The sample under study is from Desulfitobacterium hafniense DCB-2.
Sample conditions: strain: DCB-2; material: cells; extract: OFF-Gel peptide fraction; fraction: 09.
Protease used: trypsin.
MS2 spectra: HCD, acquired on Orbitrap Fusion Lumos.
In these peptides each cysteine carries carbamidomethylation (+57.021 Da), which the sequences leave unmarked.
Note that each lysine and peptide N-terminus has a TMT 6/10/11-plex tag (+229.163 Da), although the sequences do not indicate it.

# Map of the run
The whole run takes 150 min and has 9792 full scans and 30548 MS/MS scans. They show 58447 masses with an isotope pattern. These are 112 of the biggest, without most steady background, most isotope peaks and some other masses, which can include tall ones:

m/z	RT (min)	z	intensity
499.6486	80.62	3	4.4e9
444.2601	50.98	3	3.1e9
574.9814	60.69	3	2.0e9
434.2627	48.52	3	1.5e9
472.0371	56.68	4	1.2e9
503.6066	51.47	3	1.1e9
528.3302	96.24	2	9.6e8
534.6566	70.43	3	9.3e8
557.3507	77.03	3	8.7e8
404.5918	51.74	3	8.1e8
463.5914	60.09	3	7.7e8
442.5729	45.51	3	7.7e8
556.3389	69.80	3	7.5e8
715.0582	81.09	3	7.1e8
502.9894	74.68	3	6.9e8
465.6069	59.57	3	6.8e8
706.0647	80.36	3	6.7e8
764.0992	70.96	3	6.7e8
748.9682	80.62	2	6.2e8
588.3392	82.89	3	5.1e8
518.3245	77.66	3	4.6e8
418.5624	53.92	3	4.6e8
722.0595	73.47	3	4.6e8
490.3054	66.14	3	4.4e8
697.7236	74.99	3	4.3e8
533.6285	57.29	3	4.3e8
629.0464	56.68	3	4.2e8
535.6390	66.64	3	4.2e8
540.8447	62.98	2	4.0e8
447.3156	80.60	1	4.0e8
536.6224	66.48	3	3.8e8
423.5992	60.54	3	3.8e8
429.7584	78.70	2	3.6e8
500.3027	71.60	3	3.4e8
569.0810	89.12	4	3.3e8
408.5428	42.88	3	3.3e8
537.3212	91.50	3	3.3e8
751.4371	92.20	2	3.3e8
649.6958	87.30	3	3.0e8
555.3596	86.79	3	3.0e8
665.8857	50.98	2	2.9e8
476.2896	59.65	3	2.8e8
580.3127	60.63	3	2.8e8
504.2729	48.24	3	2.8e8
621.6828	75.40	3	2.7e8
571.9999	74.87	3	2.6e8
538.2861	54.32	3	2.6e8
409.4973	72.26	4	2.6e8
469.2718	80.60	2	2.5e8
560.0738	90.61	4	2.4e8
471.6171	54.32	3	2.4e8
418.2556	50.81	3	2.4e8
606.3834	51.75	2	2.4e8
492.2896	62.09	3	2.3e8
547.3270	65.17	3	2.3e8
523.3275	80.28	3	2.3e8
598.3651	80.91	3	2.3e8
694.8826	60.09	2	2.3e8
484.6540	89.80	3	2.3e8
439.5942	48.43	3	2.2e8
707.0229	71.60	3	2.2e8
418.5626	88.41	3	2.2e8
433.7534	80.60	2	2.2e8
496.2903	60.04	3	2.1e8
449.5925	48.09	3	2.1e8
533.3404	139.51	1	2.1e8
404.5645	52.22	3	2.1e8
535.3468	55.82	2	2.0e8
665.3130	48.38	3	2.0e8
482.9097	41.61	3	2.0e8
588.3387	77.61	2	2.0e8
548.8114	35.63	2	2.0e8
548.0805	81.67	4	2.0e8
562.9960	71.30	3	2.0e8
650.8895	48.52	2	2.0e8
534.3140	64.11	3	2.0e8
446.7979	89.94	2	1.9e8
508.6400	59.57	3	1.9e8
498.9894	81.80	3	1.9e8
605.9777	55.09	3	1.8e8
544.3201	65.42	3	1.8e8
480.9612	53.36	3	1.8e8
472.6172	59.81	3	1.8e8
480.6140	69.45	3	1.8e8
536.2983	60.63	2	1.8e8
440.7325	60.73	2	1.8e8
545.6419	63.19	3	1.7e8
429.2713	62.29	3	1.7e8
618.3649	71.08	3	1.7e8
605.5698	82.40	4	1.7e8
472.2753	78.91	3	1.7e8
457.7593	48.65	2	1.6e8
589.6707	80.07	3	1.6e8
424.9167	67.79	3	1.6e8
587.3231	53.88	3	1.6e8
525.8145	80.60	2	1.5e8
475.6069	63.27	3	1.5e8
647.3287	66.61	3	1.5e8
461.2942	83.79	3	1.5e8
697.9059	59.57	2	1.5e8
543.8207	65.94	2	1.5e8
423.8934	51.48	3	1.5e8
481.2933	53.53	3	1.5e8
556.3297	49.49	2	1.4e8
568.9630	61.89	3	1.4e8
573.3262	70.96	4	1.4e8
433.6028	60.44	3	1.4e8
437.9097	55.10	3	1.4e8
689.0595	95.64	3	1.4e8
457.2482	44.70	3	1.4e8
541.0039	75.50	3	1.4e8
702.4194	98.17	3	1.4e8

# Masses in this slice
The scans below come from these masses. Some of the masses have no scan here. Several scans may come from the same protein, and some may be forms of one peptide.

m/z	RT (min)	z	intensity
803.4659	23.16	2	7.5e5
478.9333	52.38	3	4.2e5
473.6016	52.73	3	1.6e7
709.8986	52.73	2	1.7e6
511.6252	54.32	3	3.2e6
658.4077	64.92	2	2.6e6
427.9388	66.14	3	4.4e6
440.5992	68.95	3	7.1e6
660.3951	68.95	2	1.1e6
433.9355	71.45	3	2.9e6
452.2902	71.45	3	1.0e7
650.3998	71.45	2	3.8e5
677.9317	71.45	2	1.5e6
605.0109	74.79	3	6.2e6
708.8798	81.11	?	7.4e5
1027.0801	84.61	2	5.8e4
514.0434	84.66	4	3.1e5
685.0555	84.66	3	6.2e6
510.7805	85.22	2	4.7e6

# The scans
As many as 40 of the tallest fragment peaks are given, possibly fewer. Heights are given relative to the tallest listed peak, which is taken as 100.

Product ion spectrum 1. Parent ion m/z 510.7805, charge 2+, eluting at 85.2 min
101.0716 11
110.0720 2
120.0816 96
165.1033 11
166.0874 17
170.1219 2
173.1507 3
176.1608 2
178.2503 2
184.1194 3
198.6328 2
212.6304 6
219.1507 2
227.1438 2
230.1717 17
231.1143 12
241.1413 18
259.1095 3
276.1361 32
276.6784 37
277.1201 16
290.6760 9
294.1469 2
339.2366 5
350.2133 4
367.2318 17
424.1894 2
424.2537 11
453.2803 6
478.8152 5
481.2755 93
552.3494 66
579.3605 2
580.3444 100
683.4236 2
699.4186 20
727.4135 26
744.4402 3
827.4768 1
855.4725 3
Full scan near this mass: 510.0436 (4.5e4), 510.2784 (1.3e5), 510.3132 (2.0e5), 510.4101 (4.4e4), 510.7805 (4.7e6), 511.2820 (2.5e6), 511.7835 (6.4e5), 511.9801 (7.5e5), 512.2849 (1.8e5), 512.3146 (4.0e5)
Peak annotations: 166.0874 y1; 294.1469 y2; 367.2318 b1; 424.2537 b2; 481.2755 b3; 580.3444 b4; 290.6760 b4(2+); 727.4135 b5; 855.4725 b6; 276.1361 y2-H2O; 277.1201 y2-NH3; 424.1894 y3-NH3; 339.2366 a1; 453.2803 a3; 552.3494 a4; 699.4186 a5; 827.4768 a6; 101.0716 immonium Q; 110.0720 immonium H; 120.0816 immonium F; 230.1717 whole tag
Interpretation: HGGVFQF [very strong]
From: Signal transduction histidine kinase regulating citrate/malate metabolism (Dhaf_2424, B8FU38)

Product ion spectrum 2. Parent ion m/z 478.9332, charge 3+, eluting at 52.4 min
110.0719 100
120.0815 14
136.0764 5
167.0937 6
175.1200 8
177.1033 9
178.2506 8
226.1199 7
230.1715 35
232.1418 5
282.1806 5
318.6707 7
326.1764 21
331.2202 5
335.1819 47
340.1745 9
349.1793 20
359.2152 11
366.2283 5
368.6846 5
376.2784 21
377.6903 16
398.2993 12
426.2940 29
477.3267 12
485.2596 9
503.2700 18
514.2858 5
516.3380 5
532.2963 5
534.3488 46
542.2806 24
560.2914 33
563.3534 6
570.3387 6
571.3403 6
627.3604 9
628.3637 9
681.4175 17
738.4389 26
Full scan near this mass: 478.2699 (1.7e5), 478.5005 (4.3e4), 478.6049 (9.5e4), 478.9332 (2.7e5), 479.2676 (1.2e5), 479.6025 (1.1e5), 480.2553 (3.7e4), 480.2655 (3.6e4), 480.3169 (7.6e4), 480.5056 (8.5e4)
Peak annotations: -
Interpretation: unidentified

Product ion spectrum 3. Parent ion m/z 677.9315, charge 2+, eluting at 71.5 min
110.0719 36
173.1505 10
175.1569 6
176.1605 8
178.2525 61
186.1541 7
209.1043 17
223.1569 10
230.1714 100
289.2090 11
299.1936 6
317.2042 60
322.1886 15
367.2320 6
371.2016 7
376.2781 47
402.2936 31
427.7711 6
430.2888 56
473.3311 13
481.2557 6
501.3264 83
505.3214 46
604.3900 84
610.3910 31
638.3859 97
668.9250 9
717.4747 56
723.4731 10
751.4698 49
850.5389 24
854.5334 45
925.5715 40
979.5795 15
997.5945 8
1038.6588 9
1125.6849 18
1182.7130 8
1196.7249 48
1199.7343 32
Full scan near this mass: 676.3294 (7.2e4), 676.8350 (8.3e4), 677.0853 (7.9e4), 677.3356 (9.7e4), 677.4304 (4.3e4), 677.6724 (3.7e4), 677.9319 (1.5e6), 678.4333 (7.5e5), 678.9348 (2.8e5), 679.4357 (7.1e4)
Peak annotations: 376.2781 y1; 505.3214 y2; 604.3900 y3; 717.4747 y4; 854.5334 y5; 427.7711 y5(2+); 925.5715 y6; 1038.6588 y7; 317.2042 b1; 430.2888 b2; 501.3264 b3; 638.3859 b4; 751.4698 b5; 850.5389 b6; 979.5795 b7; 367.2320 b5-H2O(2+); 289.2090 a1; 402.2936 a2; 473.3311 a3; 610.3910 a4; 723.4731 a5; 668.9250 precursor-H2O(2+); 209.1043 internal-AH; 322.1886 internal-IAH; 110.0719 immonium H; 230.1714 whole tag
Interpretation: SIAHIVEK [very strong]
From: Signal transduction histidine kinase regulating citrate/malate metabolism (Dhaf_2424, B8FU38)

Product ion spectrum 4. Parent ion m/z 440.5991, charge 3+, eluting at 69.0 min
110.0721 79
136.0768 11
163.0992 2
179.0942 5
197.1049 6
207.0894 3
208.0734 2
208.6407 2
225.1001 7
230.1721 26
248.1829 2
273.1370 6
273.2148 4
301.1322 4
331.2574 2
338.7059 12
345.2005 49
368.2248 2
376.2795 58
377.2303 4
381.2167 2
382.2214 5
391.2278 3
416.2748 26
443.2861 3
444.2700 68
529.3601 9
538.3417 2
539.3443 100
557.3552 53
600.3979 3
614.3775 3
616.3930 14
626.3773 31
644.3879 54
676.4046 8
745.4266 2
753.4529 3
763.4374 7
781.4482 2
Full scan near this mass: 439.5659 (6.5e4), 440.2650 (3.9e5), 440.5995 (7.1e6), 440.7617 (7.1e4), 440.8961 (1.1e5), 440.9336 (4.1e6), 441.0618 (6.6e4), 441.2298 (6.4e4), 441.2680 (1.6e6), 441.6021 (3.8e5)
Peak annotations: 376.2795 y1; 539.3443 y2; 676.4046 y3; 338.7059 y3(2+); 763.4374 y4; 382.2214 y4(2+); 345.2005 b1; 444.2700 b2; 557.3552 b3; 644.3879 b4; 781.4482 b5; 391.2278 b5(2+); 745.4266 y4-H2O; 626.3773 b4-H2O; 416.2748 a2; 529.3601 a3; 616.3930 a4; 753.4529 a5; 197.1049 internal-SH-CO; 207.0894 internal-SH-H2O; 225.1001 internal-SH; 273.1370 internal-HY-CO; 301.1322 internal-HY; 110.0721 immonium H; 136.0768 immonium Y; 230.1721 whole tag
Interpretation: DVLSHYK [very strong]
From: Probable D-serine dehydratase (dsdA, Q24WR0)

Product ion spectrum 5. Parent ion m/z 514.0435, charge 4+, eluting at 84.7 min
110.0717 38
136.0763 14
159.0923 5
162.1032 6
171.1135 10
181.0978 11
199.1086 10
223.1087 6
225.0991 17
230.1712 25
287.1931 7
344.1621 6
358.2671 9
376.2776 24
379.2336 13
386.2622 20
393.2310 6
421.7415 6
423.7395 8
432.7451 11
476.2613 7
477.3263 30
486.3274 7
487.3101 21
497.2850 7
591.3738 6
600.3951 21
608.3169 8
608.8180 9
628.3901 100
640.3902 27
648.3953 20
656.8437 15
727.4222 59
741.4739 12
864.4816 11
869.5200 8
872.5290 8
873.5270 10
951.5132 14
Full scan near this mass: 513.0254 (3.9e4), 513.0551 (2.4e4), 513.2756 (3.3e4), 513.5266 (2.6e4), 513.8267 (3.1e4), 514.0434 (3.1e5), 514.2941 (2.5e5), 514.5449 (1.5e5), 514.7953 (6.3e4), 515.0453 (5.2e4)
Peak annotations: 376.2776 y1; 477.3263 y2; 640.3902 y3; 727.4222 y4; 864.4816 y5; 432.7451 y5(2+); 951.5132 y6; 476.2613 y6(2+); 608.3169 y8(2+); 656.8437 y9(2+); 287.1931 b1; 386.2622 b2; 628.3901 b4; 741.4739 b5; 423.7395 y5-H2O(2+); 358.2671 a2; 487.3101 a3; 600.3951 a4; 171.1135 internal-PT-CO; 181.0978 internal-PT-H2O; 199.1086 internal-PT; 225.0991 internal-SH; 110.0717 immonium H; 136.0763 immonium Y; 230.1712 whole tag; 608.8180 y8(2+) M+1
Interpretation: GVELIPTYSHSYTK [very strong]
From: Capsule synthesis protein CapA domain-containing protein (Dhaf_0820, B8FWZ7)

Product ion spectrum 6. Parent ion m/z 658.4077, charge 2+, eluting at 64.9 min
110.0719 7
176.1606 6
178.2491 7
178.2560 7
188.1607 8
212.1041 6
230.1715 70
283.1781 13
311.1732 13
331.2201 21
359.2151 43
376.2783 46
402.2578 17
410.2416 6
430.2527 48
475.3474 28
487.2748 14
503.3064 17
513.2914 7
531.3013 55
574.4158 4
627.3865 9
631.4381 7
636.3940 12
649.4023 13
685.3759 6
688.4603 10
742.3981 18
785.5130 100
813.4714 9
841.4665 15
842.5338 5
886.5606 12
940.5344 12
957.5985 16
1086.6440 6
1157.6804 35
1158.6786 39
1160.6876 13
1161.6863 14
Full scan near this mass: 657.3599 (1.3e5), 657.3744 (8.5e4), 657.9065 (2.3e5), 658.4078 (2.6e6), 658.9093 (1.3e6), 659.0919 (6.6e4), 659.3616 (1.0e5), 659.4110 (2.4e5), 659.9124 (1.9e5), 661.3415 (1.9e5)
Peak annotations: 376.2783 y1; 475.3474 y2; 574.4158 y3; 631.4381 y4; 688.4603 y5; 785.5130 y6; 886.5606 y7; 957.5985 y8; 359.2151 b1; 430.2527 b2; 531.3013 b3; 685.3759 b5; 742.3981 b6; 841.4665 b7; 940.5344 b8; 513.2914 b3-H2O; 331.2201 a1; 402.2578 a2; 503.3064 a3; 813.4714 a7; 649.4023 precursor-H2O(2+); 212.1041 internal-PGG; 311.1732 internal-PGGV; 410.2416 internal-PGGVV; 230.1715 whole tag
Interpretation: EATPGGVVK [very strong]
From: Large ribosomal subunit protein uL14 (rplN, B8G1X6)

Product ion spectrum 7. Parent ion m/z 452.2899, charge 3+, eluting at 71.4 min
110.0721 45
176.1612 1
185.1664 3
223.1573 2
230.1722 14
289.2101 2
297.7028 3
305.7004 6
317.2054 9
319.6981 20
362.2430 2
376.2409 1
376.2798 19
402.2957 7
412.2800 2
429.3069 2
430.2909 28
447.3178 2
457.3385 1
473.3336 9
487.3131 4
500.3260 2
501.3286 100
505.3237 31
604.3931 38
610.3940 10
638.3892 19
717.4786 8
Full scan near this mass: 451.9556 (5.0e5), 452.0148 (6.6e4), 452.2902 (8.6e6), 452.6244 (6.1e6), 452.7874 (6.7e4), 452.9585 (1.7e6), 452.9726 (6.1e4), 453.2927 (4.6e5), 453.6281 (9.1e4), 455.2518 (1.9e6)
Same neutral mass as scan 3, in a different charge state and at about the same time. Shared peaks include that scan's b1, b2, b3, b4, y1, y2, y3 and y4.
Peak annotations: 376.2798 y1; 505.3237 y2; 604.3931 y3; 717.4786 y4; 317.2054 b1; 430.2909 b2; 501.3286 b3; 638.3892 b4; 319.6981 b4(2+); 376.2409 b5(2+); 487.3131 y2-H2O; 412.2800 b2-H2O; 289.2101 a1; 402.2957 a2; 473.3336 a3; 610.3940 a4; 110.0721 immonium H; 230.1722 whole tag
Interpretation: SIAHIVEK [very strong]
From: Signal transduction histidine kinase regulating citrate/malate metabolism (Dhaf_2424, B8FU38)

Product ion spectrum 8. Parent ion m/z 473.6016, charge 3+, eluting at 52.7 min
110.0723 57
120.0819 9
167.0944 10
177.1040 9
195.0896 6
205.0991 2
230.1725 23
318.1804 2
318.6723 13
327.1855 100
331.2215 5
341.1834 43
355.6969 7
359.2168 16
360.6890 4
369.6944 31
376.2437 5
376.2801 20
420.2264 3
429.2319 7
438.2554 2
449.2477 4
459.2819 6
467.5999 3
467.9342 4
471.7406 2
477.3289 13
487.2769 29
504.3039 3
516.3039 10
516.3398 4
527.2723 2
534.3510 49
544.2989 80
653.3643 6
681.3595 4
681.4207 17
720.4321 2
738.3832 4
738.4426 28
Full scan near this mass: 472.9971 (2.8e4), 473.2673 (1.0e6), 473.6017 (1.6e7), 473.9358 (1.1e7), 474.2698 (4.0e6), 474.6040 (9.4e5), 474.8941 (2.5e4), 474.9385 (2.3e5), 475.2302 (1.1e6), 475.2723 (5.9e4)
Peak annotations: 376.2801 y1; 477.3289 y2; 534.3510 y3; 681.4207 y4; 738.4426 y5; 438.2554 y6(2+); 359.2168 b1; 487.2769 b2; 544.2989 b3; 681.3595 b4; 341.1834 b4(2+); 738.3832 b5; 369.6944 b5(2+); 471.7406 b7(2+); 516.3398 y3-H2O; 720.4321 y5-H2O; 527.2723 b3-NH3; 360.6890 b5-H2O(2+); 331.2215 a1; 459.2819 a2; 516.3039 a3; 653.3643 a4; 467.5999 precursor-H2O(3+); 167.0944 internal-GH-CO; 177.1040 internal-GF-CO; 195.0896 internal-GH; 205.0991 internal-GF; 110.0723 immonium H; 120.0819 immonium F; 230.1725 whole tag; 467.9342 precursor-H2O(3+) M+1
Interpretation: EQGHGFGTK [very strong]
From: Signal transduction histidine kinase regulating citrate/malate metabolism (Dhaf_2424, B8FU38)

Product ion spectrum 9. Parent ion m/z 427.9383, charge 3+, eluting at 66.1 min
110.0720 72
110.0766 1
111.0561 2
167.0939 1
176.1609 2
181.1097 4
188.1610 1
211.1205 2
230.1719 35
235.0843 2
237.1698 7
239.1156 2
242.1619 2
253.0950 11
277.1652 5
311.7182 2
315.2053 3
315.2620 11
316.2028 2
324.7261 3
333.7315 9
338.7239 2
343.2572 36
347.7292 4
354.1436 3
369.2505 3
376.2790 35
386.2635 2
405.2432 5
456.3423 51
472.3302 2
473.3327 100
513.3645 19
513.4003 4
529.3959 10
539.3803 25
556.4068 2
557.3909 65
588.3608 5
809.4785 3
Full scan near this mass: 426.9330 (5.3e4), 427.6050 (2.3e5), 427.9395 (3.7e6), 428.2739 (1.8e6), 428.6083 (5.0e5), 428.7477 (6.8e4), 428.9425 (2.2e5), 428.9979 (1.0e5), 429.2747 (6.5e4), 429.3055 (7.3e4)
Peak annotations: 376.2790 y1; 473.3327 y2; 237.1698 y2(2+); 588.3608 y3; 343.2572 b1; 456.3423 b2; 557.3909 b3; 347.7292 b4(2+); 809.4785 b5; 405.2432 b5(2+); 539.3803 b3-H2O; 338.7239 b4-H2O(2+); 315.2620 a1; 529.3959 a3; 211.1205 internal-TH-CO; 239.1156 internal-TH; 253.0950 internal-HD; 354.1436 internal-THD; 110.0720 immonium H; 230.1719 whole tag
Interpretation: LLTHDPK [very strong]
From: Cobalamin B12-binding domain protein (Dhaf_0906, B8FY82)

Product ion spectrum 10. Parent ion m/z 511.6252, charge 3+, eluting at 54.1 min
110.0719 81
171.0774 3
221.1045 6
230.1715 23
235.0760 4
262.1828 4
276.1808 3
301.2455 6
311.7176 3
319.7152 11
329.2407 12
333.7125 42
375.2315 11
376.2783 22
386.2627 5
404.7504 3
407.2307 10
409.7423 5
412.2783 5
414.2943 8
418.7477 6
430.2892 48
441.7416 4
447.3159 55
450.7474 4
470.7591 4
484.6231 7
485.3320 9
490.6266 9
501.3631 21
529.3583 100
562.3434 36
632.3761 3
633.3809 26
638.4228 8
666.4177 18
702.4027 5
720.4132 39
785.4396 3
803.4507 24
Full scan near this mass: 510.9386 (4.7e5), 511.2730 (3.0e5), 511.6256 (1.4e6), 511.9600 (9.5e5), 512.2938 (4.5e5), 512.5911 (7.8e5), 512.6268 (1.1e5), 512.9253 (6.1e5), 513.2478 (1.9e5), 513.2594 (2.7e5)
Peak annotations: 376.2783 y1; 447.3159 y2; 562.3434 y3; 633.3809 y4; 720.4132 y5; 329.2407 b1; 430.2892 b2; 529.3583 b3; 666.4177 b4; 333.7125 b4(2+); 407.2307 b5(2+); 450.7474 b6(2+); 702.4027 y5-H2O; 803.4507 y6-CH4SO; 412.2783 b2-H2O; 441.7416 b6-H2O(2+); 301.2455 a1; 501.3631 a3; 638.4228 a4; 235.0760 internal-M(ox)S; 110.0719 immonium H; 230.1715 whole tag
Interpretation: VTVHM(ox)SADAK [very strong]
From: Probable D-serine dehydratase (dsdA, Q24WR0)

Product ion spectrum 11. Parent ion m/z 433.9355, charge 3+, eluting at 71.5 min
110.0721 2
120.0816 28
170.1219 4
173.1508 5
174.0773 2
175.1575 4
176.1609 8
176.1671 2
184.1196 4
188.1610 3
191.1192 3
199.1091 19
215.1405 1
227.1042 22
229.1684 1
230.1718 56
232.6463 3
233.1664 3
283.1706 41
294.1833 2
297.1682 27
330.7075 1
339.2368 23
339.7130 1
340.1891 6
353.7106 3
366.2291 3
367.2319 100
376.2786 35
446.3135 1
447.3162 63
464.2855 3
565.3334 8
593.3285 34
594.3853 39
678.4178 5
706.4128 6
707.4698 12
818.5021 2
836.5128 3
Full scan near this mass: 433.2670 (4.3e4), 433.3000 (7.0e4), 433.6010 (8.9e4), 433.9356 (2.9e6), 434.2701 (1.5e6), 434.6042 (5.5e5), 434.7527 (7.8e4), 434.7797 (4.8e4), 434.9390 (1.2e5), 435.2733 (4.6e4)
Peak annotations: 376.2786 y1; 447.3162 y2; 594.3853 y3; 707.4698 y4; 836.5128 y5; 367.2319 b1; 184.1196 b1(2+); 464.2855 b2; 232.6463 b2(2+); 593.3285 b3; 297.1682 b3(2+); 706.4128 b4; 353.7106 b4(2+); 818.5021 y5-H2O; 339.2368 a1; 565.3334 a3; 678.4178 a4; 199.1091 internal-PE-CO; 227.1042 internal-PE; 340.1891 internal-PEL; 110.0721 immonium H; 120.0816 immonium F; 230.1718 whole tag
Interpretation: HPELFAK [very strong]
From: Cobalamin B12-binding domain protein (Dhaf_0906, B8FY82)

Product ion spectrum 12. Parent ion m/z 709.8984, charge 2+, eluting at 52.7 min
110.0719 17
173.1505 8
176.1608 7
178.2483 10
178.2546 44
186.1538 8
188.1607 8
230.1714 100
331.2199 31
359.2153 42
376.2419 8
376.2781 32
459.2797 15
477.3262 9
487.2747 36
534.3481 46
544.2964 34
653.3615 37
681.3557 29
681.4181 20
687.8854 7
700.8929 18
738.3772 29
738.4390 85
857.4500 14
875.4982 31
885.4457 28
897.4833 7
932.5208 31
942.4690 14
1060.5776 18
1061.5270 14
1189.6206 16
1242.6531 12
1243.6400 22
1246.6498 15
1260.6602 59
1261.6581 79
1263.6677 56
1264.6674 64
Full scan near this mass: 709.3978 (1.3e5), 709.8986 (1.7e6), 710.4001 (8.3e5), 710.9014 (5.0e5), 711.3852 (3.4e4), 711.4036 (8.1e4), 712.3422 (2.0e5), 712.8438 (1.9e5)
Same neutral mass as scan 8, at another charge and at about the same time. The peaks in common include that scan's b3, b4, b5, y1, y2, y3, y4 and y5.
Peak annotations: 376.2781 y1; 477.3262 y2; 534.3481 y3; 681.4181 y4; 738.4390 y5; 875.4982 y6; 932.5208 y7; 1060.5776 y8; 359.2153 b1; 487.2747 b2; 544.2964 b3; 681.3557 b4; 738.3772 b5; 885.4457 b6; 942.4690 b7; 331.2199 a1; 459.2797 a2; 653.3615 a4; 857.4500 a6; 700.8929 precursor-H2O(2+); 110.0719 immonium H; 230.1714 whole tag
Interpretation: EQGHGFGTK [very strong]
From: Signal transduction histidine kinase regulating citrate/malate metabolism (Dhaf_2424, B8FU38)

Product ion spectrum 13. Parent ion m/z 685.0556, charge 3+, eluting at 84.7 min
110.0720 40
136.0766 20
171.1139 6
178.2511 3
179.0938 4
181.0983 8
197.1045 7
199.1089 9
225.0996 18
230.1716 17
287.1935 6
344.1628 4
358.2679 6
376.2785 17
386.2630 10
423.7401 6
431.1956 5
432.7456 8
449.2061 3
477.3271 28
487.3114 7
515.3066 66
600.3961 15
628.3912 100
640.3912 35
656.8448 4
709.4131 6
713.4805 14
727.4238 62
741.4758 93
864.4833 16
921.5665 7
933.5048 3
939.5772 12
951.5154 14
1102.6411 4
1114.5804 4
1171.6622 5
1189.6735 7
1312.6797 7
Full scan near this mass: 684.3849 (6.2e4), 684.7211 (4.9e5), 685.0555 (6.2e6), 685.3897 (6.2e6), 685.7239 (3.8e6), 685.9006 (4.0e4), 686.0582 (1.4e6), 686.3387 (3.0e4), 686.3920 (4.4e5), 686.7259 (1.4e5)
Same neutral mass as scan 5, in a different charge state and at about the same time. Recurring here: scan 5's y1, y2, y3, y4, y5, y5(2+), y6 and y9(2+).
Peak annotations: 376.2785 y1; 477.3271 y2; 640.3912 y3; 727.4238 y4; 864.4833 y5; 432.7456 y5(2+); 951.5154 y6; 1114.5804 y7; 1312.6797 y9; 656.8448 y9(2+); 287.1935 b1; 386.2630 b2; 515.3066 b3; 628.3912 b4; 741.4758 b5; 939.5772 b7; 1102.6411 b8; 1189.6735 b9; 709.4131 y4-H2O; 423.7401 y5-H2O(2+); 933.5048 y6-H2O; 921.5665 b7-H2O; 1171.6622 b9-H2O; 358.2679 a2; 487.3114 a3; 600.3961 a4; 713.4805 a5; 171.1139 internal-PT-CO; 181.0983 internal-PT-H2O; 197.1045 internal-SH-CO; 199.1089 internal-PT; 225.0996 internal-SH; 449.2061 internal-PTYS; 110.0720 immonium H; 136.0766 immonium Y; 230.1716 whole tag
Interpretation: GVELIPTYSHSYTK [very strong]
From: Capsule synthesis protein CapA domain-containing protein (Dhaf_0820, B8FWZ7)

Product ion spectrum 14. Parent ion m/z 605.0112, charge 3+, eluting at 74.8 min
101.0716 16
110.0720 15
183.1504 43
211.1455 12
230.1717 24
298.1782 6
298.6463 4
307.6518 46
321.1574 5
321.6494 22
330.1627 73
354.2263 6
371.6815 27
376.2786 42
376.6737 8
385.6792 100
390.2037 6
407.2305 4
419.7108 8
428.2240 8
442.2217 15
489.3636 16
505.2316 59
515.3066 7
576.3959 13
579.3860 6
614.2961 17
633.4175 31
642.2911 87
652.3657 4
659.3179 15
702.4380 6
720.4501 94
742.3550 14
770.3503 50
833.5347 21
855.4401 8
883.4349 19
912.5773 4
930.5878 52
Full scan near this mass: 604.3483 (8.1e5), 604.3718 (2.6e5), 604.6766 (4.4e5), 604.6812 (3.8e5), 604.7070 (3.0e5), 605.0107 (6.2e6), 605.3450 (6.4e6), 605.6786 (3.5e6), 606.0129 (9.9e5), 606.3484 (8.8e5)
Peak annotations: 376.2786 y1; 489.3636 y2; 576.3959 y3; 633.4175 y4; 720.4501 y5; 833.5347 y6; 930.5878 y7; 390.2037 b1; 505.2316 b2; 642.2911 b3; 321.6494 b3(2+); 770.3503 b4; 385.6792 b4(2+); 883.4349 b5; 442.2217 b5(2+); 702.4380 y5-H2O; 912.5773 y7-H2O; 376.6737 b4-H2O(2+); 614.2961 a3; 742.3550 a4; 855.4401 a5; 183.1504 internal-LP-CO; 211.1455 internal-LP; 298.1782 internal-PIS; 101.0716 immonium Q; 110.0720 immonium H; 230.1717 whole tag
Interpretation: CDHQLPISGSIK [very strong]
From: Probable D-serine dehydratase (dsdA, Q24WR0)

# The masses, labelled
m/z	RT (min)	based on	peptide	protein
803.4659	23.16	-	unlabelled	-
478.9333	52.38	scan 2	unlabelled	-
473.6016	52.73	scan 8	EQGHGFGTK	Signal transduction histidine kinase regulating citrate/malate metabolism (B8FU38)
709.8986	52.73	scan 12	EQGHGFGTK	Signal transduction histidine kinase regulating citrate/malate metabolism (B8FU38)
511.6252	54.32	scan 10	VTVHM(ox)SADAK	dsdA
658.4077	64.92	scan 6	EATPGGVVK	rplN
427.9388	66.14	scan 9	LLTHDPK	Cobalamin B12-binding domain protein (B8FY82)
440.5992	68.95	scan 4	DVLSHYK	dsdA
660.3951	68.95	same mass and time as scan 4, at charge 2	DVLSHYK	dsdA
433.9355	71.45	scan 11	HPELFAK	Cobalamin B12-binding domain protein (B8FY82)
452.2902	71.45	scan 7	SIAHIVEK	Signal transduction histidine kinase regulating citrate/malate metabolism (B8FU38)
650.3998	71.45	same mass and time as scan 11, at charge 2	HPELFAK	Cobalamin B12-binding domain protein (B8FY82)
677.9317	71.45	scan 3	SIAHIVEK	Signal transduction histidine kinase regulating citrate/malate metabolism (B8FU38)
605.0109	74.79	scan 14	CDHQLPISGSIK	dsdA
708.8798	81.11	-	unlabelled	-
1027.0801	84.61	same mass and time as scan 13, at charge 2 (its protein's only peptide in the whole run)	GVELIPTYSHSYTK	Capsule synthesis protein CapA domain-containing protein (B8FWZ7) (rests on one peptide)
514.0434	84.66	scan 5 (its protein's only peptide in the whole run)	GVELIPTYSHSYTK	Capsule synthesis protein CapA domain-containing protein (B8FWZ7) (rests on one peptide)
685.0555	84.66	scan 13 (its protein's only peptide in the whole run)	GVELIPTYSHSYTK	Capsule synthesis protein CapA domain-containing protein (B8FWZ7) (rests on one peptide)
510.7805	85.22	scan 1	HGGVFQF	Signal transduction histidine kinase regulating citrate/malate metabolism (B8FU38)

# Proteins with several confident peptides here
- Scans 1, 3, 7, 8 and 12: 3 peptides of Signal transduction histidine kinase regulating citrate/malate metabolism (Dhaf_2424, B8FU38). These scans cover residues 387-410 of its 423 residues.
- Scans 4, 10 and 14: 3 peptides of Probable D-serine dehydratase (dsdA, Q24WR0). These scans cover residues 107-118, 156-162 and 186-195 of its 444 residues.
- Scans 9 and 11: 2 peptides of Cobalamin B12-binding domain protein (Dhaf_0906, B8FY82). These scans cover residues 273-279 and 377-383 of its 456 residues.